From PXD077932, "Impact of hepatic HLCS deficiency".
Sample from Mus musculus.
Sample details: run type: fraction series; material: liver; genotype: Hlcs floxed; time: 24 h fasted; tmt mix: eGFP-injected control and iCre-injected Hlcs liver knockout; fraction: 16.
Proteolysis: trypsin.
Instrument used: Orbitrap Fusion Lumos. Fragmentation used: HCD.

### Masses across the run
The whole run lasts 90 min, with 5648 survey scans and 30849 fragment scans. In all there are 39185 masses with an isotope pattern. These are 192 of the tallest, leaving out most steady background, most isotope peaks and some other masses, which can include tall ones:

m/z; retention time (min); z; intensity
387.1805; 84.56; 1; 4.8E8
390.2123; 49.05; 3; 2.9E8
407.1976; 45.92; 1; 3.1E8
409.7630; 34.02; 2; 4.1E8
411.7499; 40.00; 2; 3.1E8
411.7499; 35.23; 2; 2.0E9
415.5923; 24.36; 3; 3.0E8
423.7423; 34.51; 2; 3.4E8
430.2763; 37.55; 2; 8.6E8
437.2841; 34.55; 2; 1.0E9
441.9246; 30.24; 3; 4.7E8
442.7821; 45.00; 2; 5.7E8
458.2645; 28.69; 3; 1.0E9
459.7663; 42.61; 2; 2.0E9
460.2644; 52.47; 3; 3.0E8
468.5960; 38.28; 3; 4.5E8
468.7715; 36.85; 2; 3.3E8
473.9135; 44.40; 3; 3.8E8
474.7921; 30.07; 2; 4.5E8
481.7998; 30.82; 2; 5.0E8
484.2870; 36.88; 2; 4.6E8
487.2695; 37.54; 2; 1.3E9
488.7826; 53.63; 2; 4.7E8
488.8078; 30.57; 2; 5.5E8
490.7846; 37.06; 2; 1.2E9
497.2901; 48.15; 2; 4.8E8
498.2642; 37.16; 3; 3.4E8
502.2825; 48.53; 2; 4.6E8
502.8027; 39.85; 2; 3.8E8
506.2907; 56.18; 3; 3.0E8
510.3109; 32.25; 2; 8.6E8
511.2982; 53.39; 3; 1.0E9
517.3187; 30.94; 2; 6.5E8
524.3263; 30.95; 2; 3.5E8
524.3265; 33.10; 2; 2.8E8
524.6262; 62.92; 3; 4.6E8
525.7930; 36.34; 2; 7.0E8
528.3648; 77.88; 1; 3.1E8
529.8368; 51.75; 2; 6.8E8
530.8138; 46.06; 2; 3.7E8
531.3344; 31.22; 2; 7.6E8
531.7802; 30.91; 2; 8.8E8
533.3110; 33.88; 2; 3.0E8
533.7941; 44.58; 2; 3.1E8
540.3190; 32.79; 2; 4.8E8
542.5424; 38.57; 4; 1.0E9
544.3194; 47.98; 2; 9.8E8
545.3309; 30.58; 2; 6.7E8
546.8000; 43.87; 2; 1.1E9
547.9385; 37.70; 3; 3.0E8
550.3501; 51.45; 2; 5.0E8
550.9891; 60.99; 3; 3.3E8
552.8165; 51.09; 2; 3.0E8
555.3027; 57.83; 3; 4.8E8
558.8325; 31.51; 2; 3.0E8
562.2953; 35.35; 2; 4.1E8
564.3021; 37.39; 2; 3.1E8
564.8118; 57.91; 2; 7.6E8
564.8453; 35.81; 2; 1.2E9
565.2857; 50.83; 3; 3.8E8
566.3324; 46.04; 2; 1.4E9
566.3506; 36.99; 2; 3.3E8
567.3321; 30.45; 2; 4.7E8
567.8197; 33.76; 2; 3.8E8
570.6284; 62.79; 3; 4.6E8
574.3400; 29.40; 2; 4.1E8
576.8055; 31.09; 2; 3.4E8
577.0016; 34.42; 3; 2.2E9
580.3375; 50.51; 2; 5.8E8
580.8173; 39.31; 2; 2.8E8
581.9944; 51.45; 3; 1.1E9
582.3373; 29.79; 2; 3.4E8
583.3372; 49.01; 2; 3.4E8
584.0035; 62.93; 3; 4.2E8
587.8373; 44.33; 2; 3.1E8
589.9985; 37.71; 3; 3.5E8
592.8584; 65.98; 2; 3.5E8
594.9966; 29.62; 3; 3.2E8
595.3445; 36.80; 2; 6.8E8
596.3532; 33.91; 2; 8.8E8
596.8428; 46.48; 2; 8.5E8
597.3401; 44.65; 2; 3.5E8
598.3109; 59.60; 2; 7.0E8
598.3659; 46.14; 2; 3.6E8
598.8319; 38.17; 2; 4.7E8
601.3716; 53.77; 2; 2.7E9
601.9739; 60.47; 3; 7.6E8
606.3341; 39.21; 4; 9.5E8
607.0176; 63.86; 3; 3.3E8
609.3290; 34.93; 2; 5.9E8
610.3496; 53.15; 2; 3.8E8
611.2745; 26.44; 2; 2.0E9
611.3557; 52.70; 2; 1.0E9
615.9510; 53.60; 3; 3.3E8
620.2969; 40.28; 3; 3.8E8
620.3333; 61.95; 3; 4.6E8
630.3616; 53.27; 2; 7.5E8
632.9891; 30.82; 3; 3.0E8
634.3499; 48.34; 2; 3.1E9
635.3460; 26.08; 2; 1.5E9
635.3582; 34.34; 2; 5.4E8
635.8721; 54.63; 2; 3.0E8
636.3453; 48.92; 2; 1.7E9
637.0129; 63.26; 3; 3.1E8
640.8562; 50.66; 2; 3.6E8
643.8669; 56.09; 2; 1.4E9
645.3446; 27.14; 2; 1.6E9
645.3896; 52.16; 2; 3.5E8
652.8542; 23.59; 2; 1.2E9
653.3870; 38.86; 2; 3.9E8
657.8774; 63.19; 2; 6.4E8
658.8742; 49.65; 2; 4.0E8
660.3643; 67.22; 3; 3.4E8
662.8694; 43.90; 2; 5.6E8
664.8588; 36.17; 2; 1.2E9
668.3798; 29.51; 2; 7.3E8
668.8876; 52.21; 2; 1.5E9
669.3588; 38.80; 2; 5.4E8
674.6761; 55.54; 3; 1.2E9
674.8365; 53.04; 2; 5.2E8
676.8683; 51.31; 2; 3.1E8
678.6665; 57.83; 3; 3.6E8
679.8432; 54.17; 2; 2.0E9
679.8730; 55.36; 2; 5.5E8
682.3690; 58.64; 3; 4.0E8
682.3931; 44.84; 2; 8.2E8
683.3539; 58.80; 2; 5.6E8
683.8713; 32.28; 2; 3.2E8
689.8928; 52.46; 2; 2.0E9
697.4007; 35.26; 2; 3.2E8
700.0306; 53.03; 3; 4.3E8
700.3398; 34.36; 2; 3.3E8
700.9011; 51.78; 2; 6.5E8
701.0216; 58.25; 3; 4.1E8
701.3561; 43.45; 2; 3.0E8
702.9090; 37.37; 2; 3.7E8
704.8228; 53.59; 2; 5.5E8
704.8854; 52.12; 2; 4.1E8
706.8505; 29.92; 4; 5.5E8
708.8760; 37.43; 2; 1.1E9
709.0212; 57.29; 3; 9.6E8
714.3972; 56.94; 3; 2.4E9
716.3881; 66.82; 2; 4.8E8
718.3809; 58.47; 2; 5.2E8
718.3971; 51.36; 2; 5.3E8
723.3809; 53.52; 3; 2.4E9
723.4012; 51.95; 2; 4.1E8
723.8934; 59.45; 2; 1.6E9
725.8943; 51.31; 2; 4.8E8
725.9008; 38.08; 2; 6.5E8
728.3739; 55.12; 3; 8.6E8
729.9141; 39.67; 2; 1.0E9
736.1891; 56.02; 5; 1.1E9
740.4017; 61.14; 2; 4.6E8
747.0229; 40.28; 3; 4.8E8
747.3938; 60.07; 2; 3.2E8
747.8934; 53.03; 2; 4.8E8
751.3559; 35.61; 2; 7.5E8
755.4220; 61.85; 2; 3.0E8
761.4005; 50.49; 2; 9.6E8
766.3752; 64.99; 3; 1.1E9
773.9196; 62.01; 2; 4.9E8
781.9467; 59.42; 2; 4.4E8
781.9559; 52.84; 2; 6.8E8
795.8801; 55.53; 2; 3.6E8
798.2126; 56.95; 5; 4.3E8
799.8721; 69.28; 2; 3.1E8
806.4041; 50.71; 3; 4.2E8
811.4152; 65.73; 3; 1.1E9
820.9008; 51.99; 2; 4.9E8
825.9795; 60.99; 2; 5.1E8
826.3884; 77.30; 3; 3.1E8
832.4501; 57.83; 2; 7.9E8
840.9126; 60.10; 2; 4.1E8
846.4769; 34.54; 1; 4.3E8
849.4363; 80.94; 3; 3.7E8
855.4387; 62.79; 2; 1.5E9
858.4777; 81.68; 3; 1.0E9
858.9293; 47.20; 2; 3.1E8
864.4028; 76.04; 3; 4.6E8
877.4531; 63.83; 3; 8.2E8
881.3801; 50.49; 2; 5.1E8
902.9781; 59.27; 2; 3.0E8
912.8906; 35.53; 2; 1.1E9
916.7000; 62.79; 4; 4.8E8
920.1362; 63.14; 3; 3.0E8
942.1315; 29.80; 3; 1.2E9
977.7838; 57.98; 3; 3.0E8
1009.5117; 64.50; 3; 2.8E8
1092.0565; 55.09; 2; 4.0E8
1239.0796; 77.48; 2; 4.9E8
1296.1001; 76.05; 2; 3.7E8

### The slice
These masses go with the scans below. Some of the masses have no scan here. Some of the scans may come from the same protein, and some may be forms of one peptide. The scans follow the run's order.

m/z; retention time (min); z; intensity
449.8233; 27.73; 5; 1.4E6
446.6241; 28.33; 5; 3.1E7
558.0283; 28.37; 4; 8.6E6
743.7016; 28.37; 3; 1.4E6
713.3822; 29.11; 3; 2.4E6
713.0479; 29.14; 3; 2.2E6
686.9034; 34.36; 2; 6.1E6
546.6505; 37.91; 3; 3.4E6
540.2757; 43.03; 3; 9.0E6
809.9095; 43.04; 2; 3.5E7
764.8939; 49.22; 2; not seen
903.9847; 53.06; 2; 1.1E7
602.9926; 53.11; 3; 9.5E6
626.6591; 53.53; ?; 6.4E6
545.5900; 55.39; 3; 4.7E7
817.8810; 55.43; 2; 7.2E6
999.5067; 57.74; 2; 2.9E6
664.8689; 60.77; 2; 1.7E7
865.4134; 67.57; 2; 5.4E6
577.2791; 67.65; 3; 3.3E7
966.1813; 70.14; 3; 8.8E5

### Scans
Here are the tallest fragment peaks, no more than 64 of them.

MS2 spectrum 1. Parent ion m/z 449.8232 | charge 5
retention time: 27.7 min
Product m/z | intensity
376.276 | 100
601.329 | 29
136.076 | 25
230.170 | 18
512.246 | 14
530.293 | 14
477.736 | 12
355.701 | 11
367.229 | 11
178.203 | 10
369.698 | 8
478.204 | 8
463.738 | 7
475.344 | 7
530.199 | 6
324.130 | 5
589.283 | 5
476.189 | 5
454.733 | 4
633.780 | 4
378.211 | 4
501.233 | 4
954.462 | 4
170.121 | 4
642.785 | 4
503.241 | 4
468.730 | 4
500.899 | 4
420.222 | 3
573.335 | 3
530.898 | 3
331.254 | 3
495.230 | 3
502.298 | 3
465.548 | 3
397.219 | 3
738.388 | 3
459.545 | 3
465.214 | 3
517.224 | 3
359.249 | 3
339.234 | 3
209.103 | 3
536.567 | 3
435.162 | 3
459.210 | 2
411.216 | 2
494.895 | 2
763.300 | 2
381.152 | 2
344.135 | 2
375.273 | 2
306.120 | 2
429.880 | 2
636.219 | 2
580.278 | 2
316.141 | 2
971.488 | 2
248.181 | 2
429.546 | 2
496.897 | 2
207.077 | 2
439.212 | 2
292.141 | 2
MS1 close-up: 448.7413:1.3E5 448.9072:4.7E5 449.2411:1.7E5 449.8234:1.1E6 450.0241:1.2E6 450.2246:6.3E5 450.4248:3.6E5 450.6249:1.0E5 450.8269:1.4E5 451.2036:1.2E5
Peak identities:
- 376.276: y1
- 601.329: b3
- 136.076: imm Y
- 230.170: whole tag
- 530.293: b2
- 477.736: b6^2+
- 367.229: b1
- 369.698: b4^2+
- 475.344: y2
- 324.130: internal HAD
- 633.780: b9-18^2+
- 954.462: b6
- 642.785: b9^2+
- 503.241: y11^3+
- 468.730: b6-18^2+
- 420.222: b5^2+
- 573.335: a3
- 502.298: a2
- 738.388: b4
- 359.249: y1-17
- 339.234: a1
- 209.103: internal AH
- 536.567: b12^3+
- 411.216: b5-18^2+
- 381.152: internal GHAD
ID: (tmt)-HYAHTDC(cam)P(ox)GHADYVK(tmt)
Confidence in the match: 70%
Source protein: Elongation factor Tu, mitochondrial (Tufm, Q8BFR5), if the peptide is right

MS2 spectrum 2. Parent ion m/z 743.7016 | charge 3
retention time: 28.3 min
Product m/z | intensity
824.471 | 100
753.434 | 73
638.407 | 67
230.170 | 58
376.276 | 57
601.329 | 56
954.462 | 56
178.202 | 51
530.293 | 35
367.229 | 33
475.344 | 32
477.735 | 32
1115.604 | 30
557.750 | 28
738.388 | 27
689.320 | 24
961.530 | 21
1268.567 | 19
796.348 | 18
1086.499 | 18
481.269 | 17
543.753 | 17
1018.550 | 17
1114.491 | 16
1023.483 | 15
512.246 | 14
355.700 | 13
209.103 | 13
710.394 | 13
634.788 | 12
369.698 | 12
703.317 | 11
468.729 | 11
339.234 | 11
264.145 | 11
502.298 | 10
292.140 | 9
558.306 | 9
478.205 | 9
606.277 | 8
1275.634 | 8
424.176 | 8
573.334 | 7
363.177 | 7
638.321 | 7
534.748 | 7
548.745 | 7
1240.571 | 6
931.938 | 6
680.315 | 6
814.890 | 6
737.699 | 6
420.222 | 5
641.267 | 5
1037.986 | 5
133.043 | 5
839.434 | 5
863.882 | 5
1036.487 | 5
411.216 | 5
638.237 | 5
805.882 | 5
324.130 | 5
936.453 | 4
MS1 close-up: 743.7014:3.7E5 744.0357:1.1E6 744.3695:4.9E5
Peak identities:
- 824.471: y5
- 753.434: y4
- 638.407: y3
- 230.170: whole tag
- 376.276: y1
- 601.329: b3
- 954.462: b6
- 530.293: b2
- 367.229: b1
- 475.344: y2
- 477.735: b6^2+
- 1115.604: y8
- 557.750: b7^2+
- 738.388: b4
- 961.530: y6
- 1268.567: b9
- 796.348: b12^2+
- 1086.499: a7
- 481.269: y6^2+
- 1018.550: y7
- 1114.491: b7
- 209.103: internal AH
- 710.394: a4
- 634.788: b9^2+
- 369.698: b4^2+
- 703.317: b10^2+
- 468.729: b6-18^2+
- 339.234: a1
- 502.298: a2
- 292.140: internal PGH
- 558.306: y8^2+
- 478.205: internal PGHAD
- 606.277: b8^2+
- 1275.634: y9
- 573.334: a3
- 363.177: internal PGHA
- 638.321: y9^2+
- 548.745: b7-18^2+
- 1240.571: a9
- 931.938: y14^2+
- 814.890: y12^2+
- 737.699: precursor-18^3+
- 420.222: b5^2+
- 641.267: internal PGHADY
- 133.043: imm C(cam)
- 839.434: b5
- 411.216: b5-18^2+
- 805.882: y12-18^2+
- 324.130: internal HAD
- 936.453: b6-18
ID: (tmt)-HYAHTDC(cam)PGHADYVK(tmt)
Confidence in the match: 99%
Source protein: Elongation factor Tu, mitochondrial (Tufm, Q8BFR5)

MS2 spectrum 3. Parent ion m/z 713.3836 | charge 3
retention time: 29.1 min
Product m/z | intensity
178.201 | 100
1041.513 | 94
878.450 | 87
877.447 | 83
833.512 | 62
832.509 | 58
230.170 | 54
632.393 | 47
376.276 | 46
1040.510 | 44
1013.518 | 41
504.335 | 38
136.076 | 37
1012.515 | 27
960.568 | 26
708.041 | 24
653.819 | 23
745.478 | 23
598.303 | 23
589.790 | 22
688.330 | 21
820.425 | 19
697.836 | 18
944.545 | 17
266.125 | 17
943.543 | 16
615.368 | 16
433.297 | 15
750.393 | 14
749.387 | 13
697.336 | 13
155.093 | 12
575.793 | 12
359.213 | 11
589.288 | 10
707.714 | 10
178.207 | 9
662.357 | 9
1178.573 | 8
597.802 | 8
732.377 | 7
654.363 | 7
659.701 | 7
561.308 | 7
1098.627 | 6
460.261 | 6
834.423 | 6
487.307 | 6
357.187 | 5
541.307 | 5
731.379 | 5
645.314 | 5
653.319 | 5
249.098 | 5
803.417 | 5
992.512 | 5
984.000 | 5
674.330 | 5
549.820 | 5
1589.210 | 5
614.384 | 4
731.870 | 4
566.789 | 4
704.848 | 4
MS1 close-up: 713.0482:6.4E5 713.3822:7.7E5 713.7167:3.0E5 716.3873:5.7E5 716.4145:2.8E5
Peak identities:
- 1041.513: b8 isotope
- 878.450: b7 isotope
- 877.447: b7
- 833.512: y5 isotope
- 832.509: y5
- 230.170: whole tag
- 632.393: y3
- 376.276: y1
- 1040.510: b8
- 1013.518: a8 isotope
- 504.335: y2
- 136.076: imm Y
- 1012.515: a8
- 960.568: y6
- 653.819: b10^2+ isotope
- 745.478: y4
- 589.790: b9^2+ isotope
- 820.425: b6
- 944.545: y6-17 isotope
- 266.125: internal HQ
- 943.543: y6-17
- 615.368: y3-17
- 750.393: b5 isotope
- 749.387: b5
- 359.213: b1
- 589.288: b9^2+
- 662.357: b4
- 732.377: b5-18 isotope
- 561.308: b3
- 460.261: b2
- 487.307: y2-17
- 731.379: b5-18
- 653.319: b10^2+
- 614.384: y3-18
ID: (tmt)-ETTTSAGYHQSIQQK(tmt) picked at isotope +1
Confidence in the match: 99%
Source protein: N-acetylated-alpha-linked acidic dipeptidase 2 (Naalad2, Q9CZR2)

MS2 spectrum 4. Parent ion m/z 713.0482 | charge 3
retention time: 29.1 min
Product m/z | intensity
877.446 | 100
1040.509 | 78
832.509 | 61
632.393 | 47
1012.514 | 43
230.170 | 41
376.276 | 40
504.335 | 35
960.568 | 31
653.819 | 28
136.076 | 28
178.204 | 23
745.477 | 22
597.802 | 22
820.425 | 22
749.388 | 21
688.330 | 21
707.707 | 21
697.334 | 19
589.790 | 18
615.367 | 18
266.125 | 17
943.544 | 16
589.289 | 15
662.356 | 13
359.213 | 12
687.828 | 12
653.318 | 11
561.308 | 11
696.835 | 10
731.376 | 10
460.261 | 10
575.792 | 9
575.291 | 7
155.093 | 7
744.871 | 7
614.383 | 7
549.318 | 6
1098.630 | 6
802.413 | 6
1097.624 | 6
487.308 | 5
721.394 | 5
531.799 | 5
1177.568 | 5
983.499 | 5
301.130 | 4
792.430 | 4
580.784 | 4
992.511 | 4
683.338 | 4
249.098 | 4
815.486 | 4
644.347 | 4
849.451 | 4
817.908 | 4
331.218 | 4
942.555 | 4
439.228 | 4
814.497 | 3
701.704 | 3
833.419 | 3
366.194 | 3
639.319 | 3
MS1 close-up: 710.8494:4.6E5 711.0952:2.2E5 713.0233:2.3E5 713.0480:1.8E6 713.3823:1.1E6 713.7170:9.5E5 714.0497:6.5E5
Peak identities:
- 877.446: b7
- 1040.509: b8
- 832.509: y5
- 632.393: y3
- 1012.514: a8
- 230.170: whole tag
- 376.276: y1
- 504.335: y2
- 960.568: y6
- 136.076: imm Y
- 745.477: y4
- 820.425: b6
- 749.388: b5
- 589.790: b9^2+ isotope
- 615.367: y3-17
- 266.125: internal HQ
- 943.544: y6-17
- 589.289: b9^2+
- 662.356: b4
- 359.213: b1
- 687.828: b11-18^2+
- 653.318: b10^2+
- 561.308: b3
- 696.835: b11^2+
- 731.376: b5-18
- 460.261: b2
- 614.383: y3-18
- 549.318: y7^2+
- 1098.630: y7 isotope
- 802.413: b6-18
- 1097.624: y7
- 487.308: y2-17
- 721.394: a5
- 1177.568: b9
- 301.130: internal YH
- 792.430: a6
- 815.486: y5-17
- 644.347: b4-18
- 849.451: a7
- 331.218: a1
- 942.555: y6-18
- 814.497: y5-18
ID: (tmt)-ETTTSAGYHQSIQQK(tmt)
Confidence in the match: 99%
Source protein: N-acetylated-alpha-linked acidic dipeptidase 2 (Naalad2, Q9CZR2)

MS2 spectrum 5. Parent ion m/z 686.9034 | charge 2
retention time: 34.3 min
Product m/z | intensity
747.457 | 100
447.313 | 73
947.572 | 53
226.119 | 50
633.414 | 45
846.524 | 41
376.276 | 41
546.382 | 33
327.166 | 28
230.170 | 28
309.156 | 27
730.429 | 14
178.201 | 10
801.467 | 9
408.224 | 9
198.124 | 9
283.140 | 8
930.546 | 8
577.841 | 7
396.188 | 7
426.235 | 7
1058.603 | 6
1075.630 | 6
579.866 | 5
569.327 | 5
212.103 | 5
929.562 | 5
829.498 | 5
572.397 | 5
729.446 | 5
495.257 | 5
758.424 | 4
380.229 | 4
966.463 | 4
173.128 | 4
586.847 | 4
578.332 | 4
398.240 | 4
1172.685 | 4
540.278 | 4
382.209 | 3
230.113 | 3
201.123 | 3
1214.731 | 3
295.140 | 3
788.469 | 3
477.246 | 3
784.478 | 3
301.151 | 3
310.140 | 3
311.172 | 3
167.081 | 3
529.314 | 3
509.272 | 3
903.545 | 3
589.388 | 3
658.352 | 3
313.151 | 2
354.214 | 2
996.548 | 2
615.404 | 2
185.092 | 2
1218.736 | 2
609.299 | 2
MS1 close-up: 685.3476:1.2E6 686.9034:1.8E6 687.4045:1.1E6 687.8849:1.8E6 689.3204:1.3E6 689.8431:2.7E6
Peak identities:
- 747.457: y5
- 447.313: y2
- 947.572: y7
- 226.119: internal PQ
- 633.414: y4
- 846.524: y6
- 376.276: y1
- 546.382: y3
- 327.166: internal PQT
- 230.170: whole tag
- 309.156: internal PQT-18
- 730.429: y5-17
- 408.224: b4-18
- 198.124: internal PQ-28
- 283.140: internal VNS-18
- 930.546: y7-17
- 577.841: y9-18^2+
- 426.235: b4
- 1058.603: y8-17
- 1075.630: y8
- 212.103: internal QT-18
- 929.562: y7-18
- 829.498: y6-17
- 729.446: y5-18
- 173.128: a2
- 586.847: y9^2+
- 578.332: y9-17^2+
- 398.240: a4
- 1172.685: y9
- 540.278: internal PQTVN
- 230.113: internal QT
- 201.123: b2
- 295.140: internal SPQ-18
- 301.151: internal VNS
- 167.081: internal SP-18
- 529.314: y8-18^2+
- 509.272: b5-18
- 313.151: internal SPQ
- 615.404: y4-18
- 185.092: internal SP
ID: LSPQTVNSVAK(tmt)
Confidence in the match: 99%
Source protein: Sorcin (Sri, Q6P069)

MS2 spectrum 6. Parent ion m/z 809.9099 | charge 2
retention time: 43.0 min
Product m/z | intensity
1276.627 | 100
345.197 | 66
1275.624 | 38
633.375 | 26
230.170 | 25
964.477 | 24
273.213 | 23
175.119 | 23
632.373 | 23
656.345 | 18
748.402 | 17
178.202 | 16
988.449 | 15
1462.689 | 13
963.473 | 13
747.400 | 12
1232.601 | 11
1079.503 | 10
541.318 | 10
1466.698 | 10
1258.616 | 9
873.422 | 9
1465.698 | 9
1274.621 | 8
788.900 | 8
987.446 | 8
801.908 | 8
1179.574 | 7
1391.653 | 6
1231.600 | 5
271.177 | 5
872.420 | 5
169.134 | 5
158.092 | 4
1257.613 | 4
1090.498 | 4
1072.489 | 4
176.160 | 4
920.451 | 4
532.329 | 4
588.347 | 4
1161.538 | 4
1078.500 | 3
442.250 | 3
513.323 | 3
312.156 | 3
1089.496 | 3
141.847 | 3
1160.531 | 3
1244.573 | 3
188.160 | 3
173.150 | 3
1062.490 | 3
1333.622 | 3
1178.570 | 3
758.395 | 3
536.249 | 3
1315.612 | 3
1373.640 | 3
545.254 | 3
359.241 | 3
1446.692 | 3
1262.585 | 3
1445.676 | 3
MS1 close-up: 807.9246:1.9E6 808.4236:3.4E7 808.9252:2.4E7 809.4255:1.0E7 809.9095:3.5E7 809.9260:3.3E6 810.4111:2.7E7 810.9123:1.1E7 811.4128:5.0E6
Peak identities:
- 345.197: b1
- 230.170: whole tag
- 175.119: y1
- 632.373: y6
- 656.345: b4
- 963.473: y9
- 747.400: y7
- 541.318: b3
- 1274.621: y12
- 987.446: b7
- 271.177: y2-17
- 872.420: b6
- 158.092: y1-17
- 1078.500: y10
- 442.250: b2
- 513.323: a3
- 312.156: internal PVD
- 359.241: y3
ID: (tmt)-DPVDTDDTATALR
Confidence in the match: 99%
Source protein: Peroxisomal coenzyme A diphosphatase NUDT7 (Nudt7, Q99P30)

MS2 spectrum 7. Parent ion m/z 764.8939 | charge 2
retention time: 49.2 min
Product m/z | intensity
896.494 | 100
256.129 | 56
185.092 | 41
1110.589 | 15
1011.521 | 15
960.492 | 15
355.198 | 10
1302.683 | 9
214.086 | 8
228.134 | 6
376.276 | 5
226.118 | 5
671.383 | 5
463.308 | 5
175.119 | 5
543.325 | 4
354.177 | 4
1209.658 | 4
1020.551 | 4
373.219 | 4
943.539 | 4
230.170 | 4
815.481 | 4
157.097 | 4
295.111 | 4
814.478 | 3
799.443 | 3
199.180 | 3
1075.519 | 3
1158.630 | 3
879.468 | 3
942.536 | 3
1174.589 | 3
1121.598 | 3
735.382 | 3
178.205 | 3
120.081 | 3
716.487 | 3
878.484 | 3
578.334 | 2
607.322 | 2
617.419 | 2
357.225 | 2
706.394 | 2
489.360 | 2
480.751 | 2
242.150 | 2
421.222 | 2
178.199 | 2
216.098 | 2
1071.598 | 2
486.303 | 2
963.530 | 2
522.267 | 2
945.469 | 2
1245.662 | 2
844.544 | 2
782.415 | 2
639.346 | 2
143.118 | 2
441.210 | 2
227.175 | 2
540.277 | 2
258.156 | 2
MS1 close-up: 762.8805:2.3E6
Peak identities:
- 896.494: y8-64
- 256.129: b3
- 185.092: b2
- 1110.589: y10-64
- 1011.521: y9-64
- 960.492: y8
- 355.198: b4
- 228.134: a3
- 671.383: y6-64
- 175.119: y1
- 543.325: y5-64
- 354.177: internal PQQ
- 1209.658: y11-64
- 157.097: a2
- 799.443: y7-64
- 1075.519: y9
- 1174.589: y10
- 735.382: y6
- 607.322: y5
- 357.225: y3-64
- 480.751: y8^2+
- 242.150: internal AAV
- 421.222: y3
- 639.346: internal PQQSVV
- 441.210: internal PQQS
- 540.277: internal PQQSV
- 258.156: y2-64
ID: (ac)-AAAVVDPQQSVVM(ox)R
Confidence in the match: 99%
Source protein: Perilipin-2 (Plin2, P43883)

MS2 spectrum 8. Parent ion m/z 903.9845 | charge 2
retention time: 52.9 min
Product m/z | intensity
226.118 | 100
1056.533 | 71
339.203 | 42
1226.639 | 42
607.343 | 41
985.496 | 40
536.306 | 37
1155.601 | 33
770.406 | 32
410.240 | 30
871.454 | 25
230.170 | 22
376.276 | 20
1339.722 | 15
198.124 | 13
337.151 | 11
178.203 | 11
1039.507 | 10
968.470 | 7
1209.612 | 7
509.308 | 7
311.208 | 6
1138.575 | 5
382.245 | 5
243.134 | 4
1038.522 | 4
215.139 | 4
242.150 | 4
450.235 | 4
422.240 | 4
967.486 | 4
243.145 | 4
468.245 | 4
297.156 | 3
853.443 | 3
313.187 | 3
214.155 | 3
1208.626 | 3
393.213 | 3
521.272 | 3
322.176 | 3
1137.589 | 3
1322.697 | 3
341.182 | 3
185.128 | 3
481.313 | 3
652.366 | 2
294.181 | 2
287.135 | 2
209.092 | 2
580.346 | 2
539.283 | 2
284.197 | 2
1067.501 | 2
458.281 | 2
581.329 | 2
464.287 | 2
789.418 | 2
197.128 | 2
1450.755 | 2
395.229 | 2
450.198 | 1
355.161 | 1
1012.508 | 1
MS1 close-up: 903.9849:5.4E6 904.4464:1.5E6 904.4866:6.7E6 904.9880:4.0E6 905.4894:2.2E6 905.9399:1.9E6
Peak identities:
- 226.118: internal PQ
- 1056.533: y7
- 339.203: internal PQI
- 1226.639: y9
- 607.343: y3
- 985.496: y6
- 536.306: y2
- 1155.601: y8
- 770.406: y4
- 410.240: internal PQIA
- 871.454: y5
- 230.170: whole tag
- 376.276: y1
- 1339.722: y10
- 198.124: internal PQ-28
- 337.151: internal EPQ-18
- 1039.507: y7-17
- 968.470: y6-17
- 1209.612: y9-17
- 509.308: internal PQIAV
- 1138.575: y8-17
- 243.134: b2
- 1038.522: y7-18
- 215.139: a2
- 242.150: internal QI
- 450.235: b4-18
- 967.486: y6-18
- 468.245: b4
- 853.443: y5-18
- 313.187: internal QIA
- 214.155: internal QI-28
- 1208.626: y9-18
- 322.176: b3-18
- 1137.589: y8-18
- 1322.697: y10-17
- 185.128: internal IA
- 652.366: b6
- 287.135: internal ANT
- 580.346: internal PQIAVA
- 284.197: internal IAV
- 581.329: b5
- 1450.755: y11-17
- 450.198: internal ANTY
- 355.161: internal EPQ
ID: LEPQIAVANTYAC(cam)K(tmt)
Confidence in the match: 99%
Source protein: Perilipin-2 (Plin2, P43883)

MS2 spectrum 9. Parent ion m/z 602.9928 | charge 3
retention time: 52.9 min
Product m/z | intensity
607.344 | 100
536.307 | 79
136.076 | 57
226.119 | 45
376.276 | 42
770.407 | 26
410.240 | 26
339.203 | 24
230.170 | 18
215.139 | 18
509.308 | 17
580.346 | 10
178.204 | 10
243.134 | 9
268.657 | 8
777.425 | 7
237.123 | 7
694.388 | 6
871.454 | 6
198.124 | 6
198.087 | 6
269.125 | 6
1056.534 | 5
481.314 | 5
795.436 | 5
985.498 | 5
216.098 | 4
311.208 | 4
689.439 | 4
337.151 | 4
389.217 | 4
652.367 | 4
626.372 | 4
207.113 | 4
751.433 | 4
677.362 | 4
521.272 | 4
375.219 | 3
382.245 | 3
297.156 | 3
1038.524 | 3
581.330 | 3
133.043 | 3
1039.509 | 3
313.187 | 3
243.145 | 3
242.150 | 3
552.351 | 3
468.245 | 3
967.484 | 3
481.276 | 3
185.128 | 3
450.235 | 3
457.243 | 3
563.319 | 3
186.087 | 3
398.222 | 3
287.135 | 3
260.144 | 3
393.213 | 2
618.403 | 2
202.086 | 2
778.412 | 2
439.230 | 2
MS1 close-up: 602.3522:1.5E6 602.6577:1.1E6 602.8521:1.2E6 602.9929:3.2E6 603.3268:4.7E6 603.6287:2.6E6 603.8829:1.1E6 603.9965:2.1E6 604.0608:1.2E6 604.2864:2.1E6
Same neutral mass as scan 8, in a different charge state and at about the same time. Shared peaks include scan 8's b6, y1, y2, y3, y4, y5, y6 and y7.
Peak identities:
- 607.344: y3
- 536.307: y2
- 136.076: imm Y
- 226.119: internal PQ
- 376.276: y1
- 770.407: y4
- 410.240: internal PQIA
- 339.203: internal PQI
- 230.170: whole tag
- 215.139: a2
- 509.308: internal PQIAV
- 580.346: internal PQIAVA
- 243.134: b2
- 268.657: y2^2+
- 871.454: y5
- 198.124: internal PQ-28
- 198.087: internal NT-18
- 269.125: internal ANT-18
- 1056.534: y7
- 985.498: y6
- 216.098: internal NT
- 652.367: b6
- 751.433: b7
- 1038.524: y7-18
- 581.330: b5
- 133.043: imm C(cam)
- 1039.509: y7-17
- 313.187: internal QIA
- 242.150: internal QI
- 468.245: b4
- 967.484: y6-18
- 185.128: internal IA
- 450.235: b4-18
- 563.319: b5-18
- 186.087: internal AN
- 287.135: internal ANT
- 260.144: y2-17^2+
ID: LEPQIAVANTYAC(cam)K(tmt)
Confidence in the match: 99%
Source protein: Perilipin-2 (Plin2, P43883)

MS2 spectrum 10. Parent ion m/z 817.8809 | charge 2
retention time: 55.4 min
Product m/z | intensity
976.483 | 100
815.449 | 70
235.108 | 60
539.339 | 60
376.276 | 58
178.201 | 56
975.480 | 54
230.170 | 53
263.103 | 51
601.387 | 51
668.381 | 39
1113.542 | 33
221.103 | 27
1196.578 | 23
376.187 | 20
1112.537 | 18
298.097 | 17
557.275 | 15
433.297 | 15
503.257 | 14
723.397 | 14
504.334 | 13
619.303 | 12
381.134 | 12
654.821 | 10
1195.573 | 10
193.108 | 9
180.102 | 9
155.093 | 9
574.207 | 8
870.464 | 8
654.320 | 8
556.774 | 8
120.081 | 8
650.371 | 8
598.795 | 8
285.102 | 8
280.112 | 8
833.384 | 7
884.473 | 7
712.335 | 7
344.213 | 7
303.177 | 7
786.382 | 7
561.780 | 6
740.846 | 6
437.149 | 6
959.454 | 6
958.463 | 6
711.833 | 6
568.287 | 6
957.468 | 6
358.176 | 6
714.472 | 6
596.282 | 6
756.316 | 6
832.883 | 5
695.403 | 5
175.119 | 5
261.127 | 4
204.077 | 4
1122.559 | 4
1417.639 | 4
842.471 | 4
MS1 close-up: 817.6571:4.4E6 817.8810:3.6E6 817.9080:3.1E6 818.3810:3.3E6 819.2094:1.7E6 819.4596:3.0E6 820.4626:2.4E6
Peak identities:
- 815.449: y4
- 235.108: a2
- 539.339: y2
- 376.276: y1
- 975.480: y5
- 230.170: whole tag
- 263.103: b2
- 668.381: y3
- 376.187: b3
- 1112.537: y6
- 298.097: internal HC(cam)
- 1195.573: y7-64
- 574.207: internal HC(cam)FE
- 556.774: y6^2+
- 120.081: imm F
- 650.371: y3-18
- 285.102: internal M(ox)H
- 437.149: internal C(cam)FE
- 958.463: y5-18 isotope
- 957.468: y5-18
- 358.176: b3-18
- 596.282: b5-64
- 756.316: b6-64
- 261.127: internal IM(ox)
ID: DFIM(ox)HC(cam)FEYK(tmt)
Confidence in the match: 99%
Source protein: Peroxisomal coenzyme A diphosphatase NUDT7 (Nudt7, Q99P30)

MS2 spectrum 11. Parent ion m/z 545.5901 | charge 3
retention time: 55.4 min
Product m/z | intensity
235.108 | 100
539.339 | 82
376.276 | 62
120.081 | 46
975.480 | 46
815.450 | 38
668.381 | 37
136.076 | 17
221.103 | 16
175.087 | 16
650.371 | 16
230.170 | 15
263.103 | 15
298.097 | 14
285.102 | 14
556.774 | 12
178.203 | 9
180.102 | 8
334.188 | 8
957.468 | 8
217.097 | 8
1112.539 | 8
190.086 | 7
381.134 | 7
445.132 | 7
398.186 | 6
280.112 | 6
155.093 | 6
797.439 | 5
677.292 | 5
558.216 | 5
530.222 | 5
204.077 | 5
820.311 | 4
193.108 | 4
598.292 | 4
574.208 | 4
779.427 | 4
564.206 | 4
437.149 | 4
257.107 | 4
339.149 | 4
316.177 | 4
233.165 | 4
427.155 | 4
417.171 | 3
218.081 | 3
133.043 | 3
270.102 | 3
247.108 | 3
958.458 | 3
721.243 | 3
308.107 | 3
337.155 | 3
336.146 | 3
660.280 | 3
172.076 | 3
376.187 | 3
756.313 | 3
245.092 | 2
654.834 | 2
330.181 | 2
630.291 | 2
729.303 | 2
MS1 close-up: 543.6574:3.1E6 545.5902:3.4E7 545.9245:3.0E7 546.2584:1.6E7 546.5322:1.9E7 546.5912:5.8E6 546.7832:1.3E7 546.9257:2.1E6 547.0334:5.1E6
The same neutral mass as scan 10, at another charge and at about the same time. Shared peaks include scan 10's b3, y1, y2, y3, y4, y5, y6 and y6^2+.
Peak identities:
- 235.108: a2
- 539.339: y2
- 376.276: y1
- 120.081: imm F
- 975.480: y5
- 815.450: y4
- 668.381: y3
- 136.076: imm Y
- 650.371: y3-18
- 230.170: whole tag
- 263.103: b2
- 298.097: internal HC(cam)
- 285.102: internal M(ox)H
- 556.774: y6^2+
- 957.468: y5-18
- 1112.539: y6
- 445.132: internal M(ox)HC(cam)
- 398.186: internal IM(ox)H
- 280.112: internal C(cam)F-28
- 797.439: y4-18
- 558.216: internal IM(ox)HC(cam)
- 820.311: b6
- 598.292: y7-64^2+
- 574.208: internal HC(cam)FE
- 437.149: internal C(cam)FE
- 257.107: internal M(ox)H-28
- 133.043: imm C(cam)
- 270.102: internal HC(cam)-28
- 958.458: y5-17
- 308.107: internal C(cam)F
- 660.280: b5
- 376.187: b3
- 756.313: b6-64
- 245.092: b2-18
- 630.291: y7^2+
ID: DFIM(ox)HC(cam)FEYK(tmt)
Confidence in the match: 99%
Source protein: Peroxisomal coenzyme A diphosphatase NUDT7 (Nudt7, Q99P30)

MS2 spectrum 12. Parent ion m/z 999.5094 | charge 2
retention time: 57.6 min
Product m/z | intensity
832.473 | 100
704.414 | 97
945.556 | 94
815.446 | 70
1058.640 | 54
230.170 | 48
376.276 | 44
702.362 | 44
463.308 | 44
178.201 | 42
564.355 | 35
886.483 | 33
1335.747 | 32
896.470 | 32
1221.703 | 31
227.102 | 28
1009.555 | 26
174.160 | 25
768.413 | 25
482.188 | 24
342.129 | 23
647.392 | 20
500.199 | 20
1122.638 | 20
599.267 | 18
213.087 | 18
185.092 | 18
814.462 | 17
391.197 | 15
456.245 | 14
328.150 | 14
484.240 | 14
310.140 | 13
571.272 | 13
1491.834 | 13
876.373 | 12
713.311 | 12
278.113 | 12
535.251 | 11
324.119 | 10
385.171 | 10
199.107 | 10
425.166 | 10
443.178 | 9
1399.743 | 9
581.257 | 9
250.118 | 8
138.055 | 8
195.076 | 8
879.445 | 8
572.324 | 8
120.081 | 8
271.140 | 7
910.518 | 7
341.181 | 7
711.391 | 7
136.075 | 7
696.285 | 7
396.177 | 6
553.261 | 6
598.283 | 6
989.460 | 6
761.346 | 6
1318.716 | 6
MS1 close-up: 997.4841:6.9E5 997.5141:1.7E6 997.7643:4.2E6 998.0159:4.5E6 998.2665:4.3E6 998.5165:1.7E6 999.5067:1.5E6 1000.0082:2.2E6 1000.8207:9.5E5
Peak identities:
- 832.473: y6-64
- 704.414: y5-64
- 945.556: y7-64
- 1058.640: y8-64
- 230.170: whole tag
- 376.276: y1
- 463.308: y2
- 564.355: y3
- 1335.747: y10-64
- 896.470: y6
- 1221.703: y9-64
- 1009.555: y7
- 768.413: y5
- 482.188: b5-18
- 342.129: b3
- 647.392: y4-64
- 500.199: b5
- 1122.638: y8
- 599.267: b6
- 213.087: b2
- 185.092: a2
- 391.197: internal NYL
- 328.150: internal PET
- 484.240: internal PETGV
- 310.140: internal PET-18
- 571.272: a6
- 1491.834: y12-64
- 876.373: b8
- 713.311: b7
- 324.119: b3-18
- 385.171: internal PETG
- 425.166: b4-18
- 443.178: b4
- 1399.743: y10
- 581.257: b6-18
- 195.076: b2-18
- 879.445: y6-17
- 271.140: internal GVN
- 711.391: y4
- 136.075: imm Y
- 696.285: b7-17
- 598.283: internal PETGVN
- 989.460: b9
ID: DPETGVNYLIQGM(ox)TSK(tmt)
Confidence in the match: 99%
Source protein: Peroxisomal coenzyme A diphosphatase NUDT7 (Nudt7, Q99P30)

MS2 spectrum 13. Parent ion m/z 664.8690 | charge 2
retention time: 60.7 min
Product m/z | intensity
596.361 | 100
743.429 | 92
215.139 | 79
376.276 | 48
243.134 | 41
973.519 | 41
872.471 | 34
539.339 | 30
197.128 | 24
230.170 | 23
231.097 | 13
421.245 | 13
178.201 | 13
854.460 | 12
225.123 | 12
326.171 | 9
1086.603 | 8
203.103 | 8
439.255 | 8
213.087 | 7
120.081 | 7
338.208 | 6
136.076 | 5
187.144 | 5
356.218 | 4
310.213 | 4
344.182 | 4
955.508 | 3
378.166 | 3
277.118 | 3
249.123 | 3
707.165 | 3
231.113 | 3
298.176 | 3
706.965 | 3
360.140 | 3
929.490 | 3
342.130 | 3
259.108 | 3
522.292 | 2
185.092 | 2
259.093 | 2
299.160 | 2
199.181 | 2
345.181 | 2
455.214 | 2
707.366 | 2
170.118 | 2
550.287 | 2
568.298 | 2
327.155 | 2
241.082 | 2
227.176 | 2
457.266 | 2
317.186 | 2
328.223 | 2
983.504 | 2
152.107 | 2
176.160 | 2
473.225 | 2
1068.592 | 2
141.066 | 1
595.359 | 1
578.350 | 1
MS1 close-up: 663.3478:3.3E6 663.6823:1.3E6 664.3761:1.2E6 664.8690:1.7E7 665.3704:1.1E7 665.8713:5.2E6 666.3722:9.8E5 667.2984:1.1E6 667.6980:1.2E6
Peak identities:
- 596.361: y3
- 743.429: y4
- 215.139: a2
- 376.276: y1
- 243.134: b2
- 973.519: y6
- 872.471: y5
- 539.339: y2
- 230.170: whole tag
- 231.097: internal TE
- 854.460: y5-18
- 225.123: b2-18
- 326.171: internal LTE-18
- 1086.603: y7
- 203.103: internal TE-28
- 439.255: b4-18
- 213.087: internal TE-18
- 120.081: imm F
- 338.208: b3-18
- 136.076: imm Y
- 356.218: b3
- 344.182: internal LTE
- 955.508: y6-18
- 378.166: internal TEF
- 277.118: internal EF
- 249.123: internal EF-28
- 259.108: internal EF-18
- 199.181: internal LL-28
- 568.298: b5-18
- 227.176: internal LL
- 457.266: b4
- 328.223: a3
- 1068.592: y7-18
- 578.350: y3-18
ID: ELLTEFGYK(tmt)
Confidence in the match: 99%
Source protein: Elongation factor Tu, mitochondrial (Tufm, Q8BFR5)

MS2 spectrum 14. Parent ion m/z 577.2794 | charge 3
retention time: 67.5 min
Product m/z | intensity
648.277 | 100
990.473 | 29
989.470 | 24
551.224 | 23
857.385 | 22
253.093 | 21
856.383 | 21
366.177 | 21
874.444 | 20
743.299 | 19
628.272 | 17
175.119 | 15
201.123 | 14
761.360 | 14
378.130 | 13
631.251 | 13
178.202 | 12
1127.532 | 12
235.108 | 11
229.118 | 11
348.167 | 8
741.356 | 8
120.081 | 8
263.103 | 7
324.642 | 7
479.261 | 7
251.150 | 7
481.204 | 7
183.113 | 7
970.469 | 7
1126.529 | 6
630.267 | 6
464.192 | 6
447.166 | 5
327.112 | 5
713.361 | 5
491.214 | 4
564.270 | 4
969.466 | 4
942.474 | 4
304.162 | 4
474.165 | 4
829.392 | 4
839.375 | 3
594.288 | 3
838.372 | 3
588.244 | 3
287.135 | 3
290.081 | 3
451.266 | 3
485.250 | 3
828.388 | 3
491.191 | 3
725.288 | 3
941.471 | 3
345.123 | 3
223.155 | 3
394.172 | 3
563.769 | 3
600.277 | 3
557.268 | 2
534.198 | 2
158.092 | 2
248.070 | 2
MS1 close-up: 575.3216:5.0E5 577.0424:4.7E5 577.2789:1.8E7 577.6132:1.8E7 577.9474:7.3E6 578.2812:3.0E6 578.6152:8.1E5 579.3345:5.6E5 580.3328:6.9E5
Peak identities:
- 648.277: y5
- 990.473: y8 isotope
- 989.470: y8
- 551.224: y4
- 857.385: b7 isotope
- 253.093: internal HD
- 856.383: b7
- 366.177: internal DLH
- 874.444: y7
- 175.119: y1
- 201.123: a2
- 761.360: y6
- 378.130: internal DFD
- 631.251: y5-17
- 235.108: internal DF-28
- 229.118: b2
- 741.356: b6
- 120.081: imm F
- 263.103: internal DF
- 324.642: y5^2+
- 479.261: internal LHDL
- 251.150: internal LH
- 481.204: internal DLHD
- 1126.529: y9
- 630.267: y5-18
- 464.192: y3
- 447.166: y3-17
- 327.112: internal PSC(cam)-18
- 713.361: a6
- 491.214: b4
- 969.466: b8
- 304.162: y2
- 474.165: internal PSC(cam)E
- 839.375: b7-18 isotope
- 838.372: b7-18
- 287.135: y2-17
- 290.081: internal C(cam)E
- 828.388: a7
- 941.471: a8
- 345.123: internal PSC(cam)
- 223.155: internal LH-28
- 563.769: y9^2+
- 534.198: y4-17
- 158.092: y1-17
- 248.070: internal SC(cam)
ID: IDFDLHDLIPSC(cam)ER
Confidence in the match: 99%
Source protein: Peroxisomal coenzyme A diphosphatase NUDT7 (Nudt7, Q99P30)

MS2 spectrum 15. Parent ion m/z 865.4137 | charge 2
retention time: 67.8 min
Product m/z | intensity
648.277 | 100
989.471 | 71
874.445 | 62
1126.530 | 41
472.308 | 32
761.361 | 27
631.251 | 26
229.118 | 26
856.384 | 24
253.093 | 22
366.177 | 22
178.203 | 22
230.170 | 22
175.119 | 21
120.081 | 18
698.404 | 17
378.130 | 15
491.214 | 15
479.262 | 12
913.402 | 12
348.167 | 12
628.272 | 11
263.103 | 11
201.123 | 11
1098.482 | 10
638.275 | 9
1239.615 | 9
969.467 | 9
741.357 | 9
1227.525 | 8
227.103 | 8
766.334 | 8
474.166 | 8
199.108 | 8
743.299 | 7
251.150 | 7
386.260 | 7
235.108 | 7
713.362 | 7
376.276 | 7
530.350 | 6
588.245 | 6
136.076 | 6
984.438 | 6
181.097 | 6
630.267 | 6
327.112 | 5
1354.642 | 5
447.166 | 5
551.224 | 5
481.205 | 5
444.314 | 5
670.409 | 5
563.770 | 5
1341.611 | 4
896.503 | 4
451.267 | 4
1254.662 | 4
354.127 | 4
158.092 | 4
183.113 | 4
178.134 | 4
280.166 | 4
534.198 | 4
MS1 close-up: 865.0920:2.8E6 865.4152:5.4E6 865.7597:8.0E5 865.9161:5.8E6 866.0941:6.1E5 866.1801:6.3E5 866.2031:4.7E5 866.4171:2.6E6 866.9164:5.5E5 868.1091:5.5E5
The same neutral mass as scan 14, in a different charge state and at about the same time. Shared peaks include scan 14's y1, y4, y5, y6, y7, y8, y9 and y9^2+.
Peak identities:
- 648.277: y5
- 989.471: y8
- 874.445: y7
- 1126.530: y9
- 761.361: y6
- 631.251: y5-17
- 229.118: b2
- 856.384: b7
- 253.093: internal HD
- 366.177: internal DLH
- 175.119: y1
- 120.081: imm F
- 378.130: internal DFD
- 491.214: b4
- 479.262: internal LHDL
- 263.103: internal DF
- 201.123: a2
- 1239.615: y10
- 969.467: b8
- 741.357: b6
- 474.166: internal PSC(cam)E
- 251.150: internal LH
- 235.108: internal DF-28
- 713.362: a6
- 630.267: y5-18
- 1354.642: y11
- 447.166: y3-17
- 551.224: y4
- 481.205: internal DLHD
- 563.770: y9^2+
- 158.092: y1-17
- 534.198: y4-17
ID: IDFDLHDLIPSC(cam)ER
Confidence in the match: 99%
Source protein: Peroxisomal coenzyme A diphosphatase NUDT7 (Nudt7, Q99P30)

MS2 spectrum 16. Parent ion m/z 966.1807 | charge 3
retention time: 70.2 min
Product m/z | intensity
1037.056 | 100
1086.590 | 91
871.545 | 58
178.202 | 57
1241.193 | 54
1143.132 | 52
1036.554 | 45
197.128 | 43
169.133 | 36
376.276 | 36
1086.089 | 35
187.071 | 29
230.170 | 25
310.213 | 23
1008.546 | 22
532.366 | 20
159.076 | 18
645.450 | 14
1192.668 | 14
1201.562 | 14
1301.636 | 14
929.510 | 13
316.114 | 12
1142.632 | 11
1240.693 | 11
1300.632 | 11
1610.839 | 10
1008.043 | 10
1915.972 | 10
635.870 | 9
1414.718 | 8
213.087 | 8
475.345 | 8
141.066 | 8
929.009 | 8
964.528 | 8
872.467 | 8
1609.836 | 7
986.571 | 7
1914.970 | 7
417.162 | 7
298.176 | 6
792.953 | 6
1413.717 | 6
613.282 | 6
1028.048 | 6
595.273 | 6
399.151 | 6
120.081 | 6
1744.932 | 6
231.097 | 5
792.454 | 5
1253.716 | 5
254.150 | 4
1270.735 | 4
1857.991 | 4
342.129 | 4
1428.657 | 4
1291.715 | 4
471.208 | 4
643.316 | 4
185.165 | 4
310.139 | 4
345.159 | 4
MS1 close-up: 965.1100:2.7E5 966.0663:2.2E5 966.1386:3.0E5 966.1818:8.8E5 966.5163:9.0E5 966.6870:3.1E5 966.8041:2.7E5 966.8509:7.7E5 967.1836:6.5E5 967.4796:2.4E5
Peak identities:
- 1037.056: y17^2+ isotope
- 871.545: y6
- 1036.554: y17^2+
- 376.276: y1
- 1086.089: y18^2+
- 187.071: b2
- 230.170: whole tag
- 310.213: internal PVI
- 1008.546: y16^2+ isotope
- 532.366: y3
- 159.076: a2
- 645.450: y4
- 929.510: y14^2+ isotope
- 316.114: b3
- 1142.632: y19^2+
- 1240.693: y21^2+
- 1008.043: y16^2+
- 635.870: y9^2+
- 475.345: y2
- 929.009: y14^2+
- 964.528: y15^2+
- 872.467: y13^2+
- 986.571: y7
- 417.162: b4
- 298.176: internal TPV
- 792.953: y12^2+ isotope
- 613.282: b6
- 1028.048: y17-17^2+
- 595.273: b6-18
- 399.151: b4-18
- 792.454: y12^2+
- 1253.716: y9-17
- 1270.735: y9
- 342.129: internal DPE
- 345.159: internal ALC(cam)
ID: GEETPVIVGSALC(cam)ALEQRDPELGVK(tmt)
Confidence in the match: 99%
Source protein: Elongation factor Tu, mitochondrial (Tufm, Q8BFR5)

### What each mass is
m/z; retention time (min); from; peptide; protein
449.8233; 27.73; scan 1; (tmt)-HYAHTDC(cam)P(ox)GHADYVK(tmt) (uncertain); Tufm, if the peptide is right
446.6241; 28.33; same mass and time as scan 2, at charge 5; (tmt)-HYAHTDC(cam)PGHADYVK(tmt); Tufm
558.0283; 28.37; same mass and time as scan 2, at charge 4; (tmt)-HYAHTDC(cam)PGHADYVK(tmt); Tufm
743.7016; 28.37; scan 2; (tmt)-HYAHTDC(cam)PGHADYVK(tmt); Tufm
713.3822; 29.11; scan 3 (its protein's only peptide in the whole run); (tmt)-ETTTSAGYHQSIQQK(tmt) picked at isotope +1; Naalad2 (rests on one peptide)
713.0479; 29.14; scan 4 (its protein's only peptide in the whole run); (tmt)-ETTTSAGYHQSIQQK(tmt); Naalad2 (rests on one peptide)
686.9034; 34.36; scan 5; LSPQTVNSVAK(tmt); Sri
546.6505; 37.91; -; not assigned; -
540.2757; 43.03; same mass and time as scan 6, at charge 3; (tmt)-DPVDTDDTATALR; Nudt7
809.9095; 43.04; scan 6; (tmt)-DPVDTDDTATALR; Nudt7
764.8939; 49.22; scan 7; (ac)-AAAVVDPQQSVVM(ox)R; Plin2
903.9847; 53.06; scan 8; LEPQIAVANTYAC(cam)K(tmt); Plin2
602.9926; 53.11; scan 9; LEPQIAVANTYAC(cam)K(tmt); Plin2
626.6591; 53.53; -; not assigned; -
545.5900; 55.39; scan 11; DFIM(ox)HC(cam)FEYK(tmt); Nudt7
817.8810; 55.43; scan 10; DFIM(ox)HC(cam)FEYK(tmt); Nudt7
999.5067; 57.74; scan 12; DPETGVNYLIQGM(ox)TSK(tmt); Nudt7
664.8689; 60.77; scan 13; ELLTEFGYK(tmt); Tufm
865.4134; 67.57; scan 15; IDFDLHDLIPSC(cam)ER; Nudt7
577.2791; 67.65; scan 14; IDFDLHDLIPSC(cam)ER; Nudt7
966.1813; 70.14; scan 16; GEETPVIVGSALC(cam)ALEQRDPELGVK(tmt); Tufm

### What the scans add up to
- Scans 2, 13 and 16: 3 peptides of Elongation factor Tu, mitochondrial (Tufm, Q8BFR5). These scans cover residues 121-135 and 201-234 of its 452 residues. Scan 1 may belong here too.
- Scans 6, 10, 11, 12, 14 and 15: 4 peptides of Peroxisomal coenzyme A diphosphatase NUDT7 (Nudt7, Q99P30). These scans cover residues 79-91, 169-194 and 212-225 of its 236 residues.
- Scans 7, 8 and 9: 2 peptides of Perilipin-2 (Plin2, P43883). These scans cover residues 2-15 and 72-85 of its 425 residues.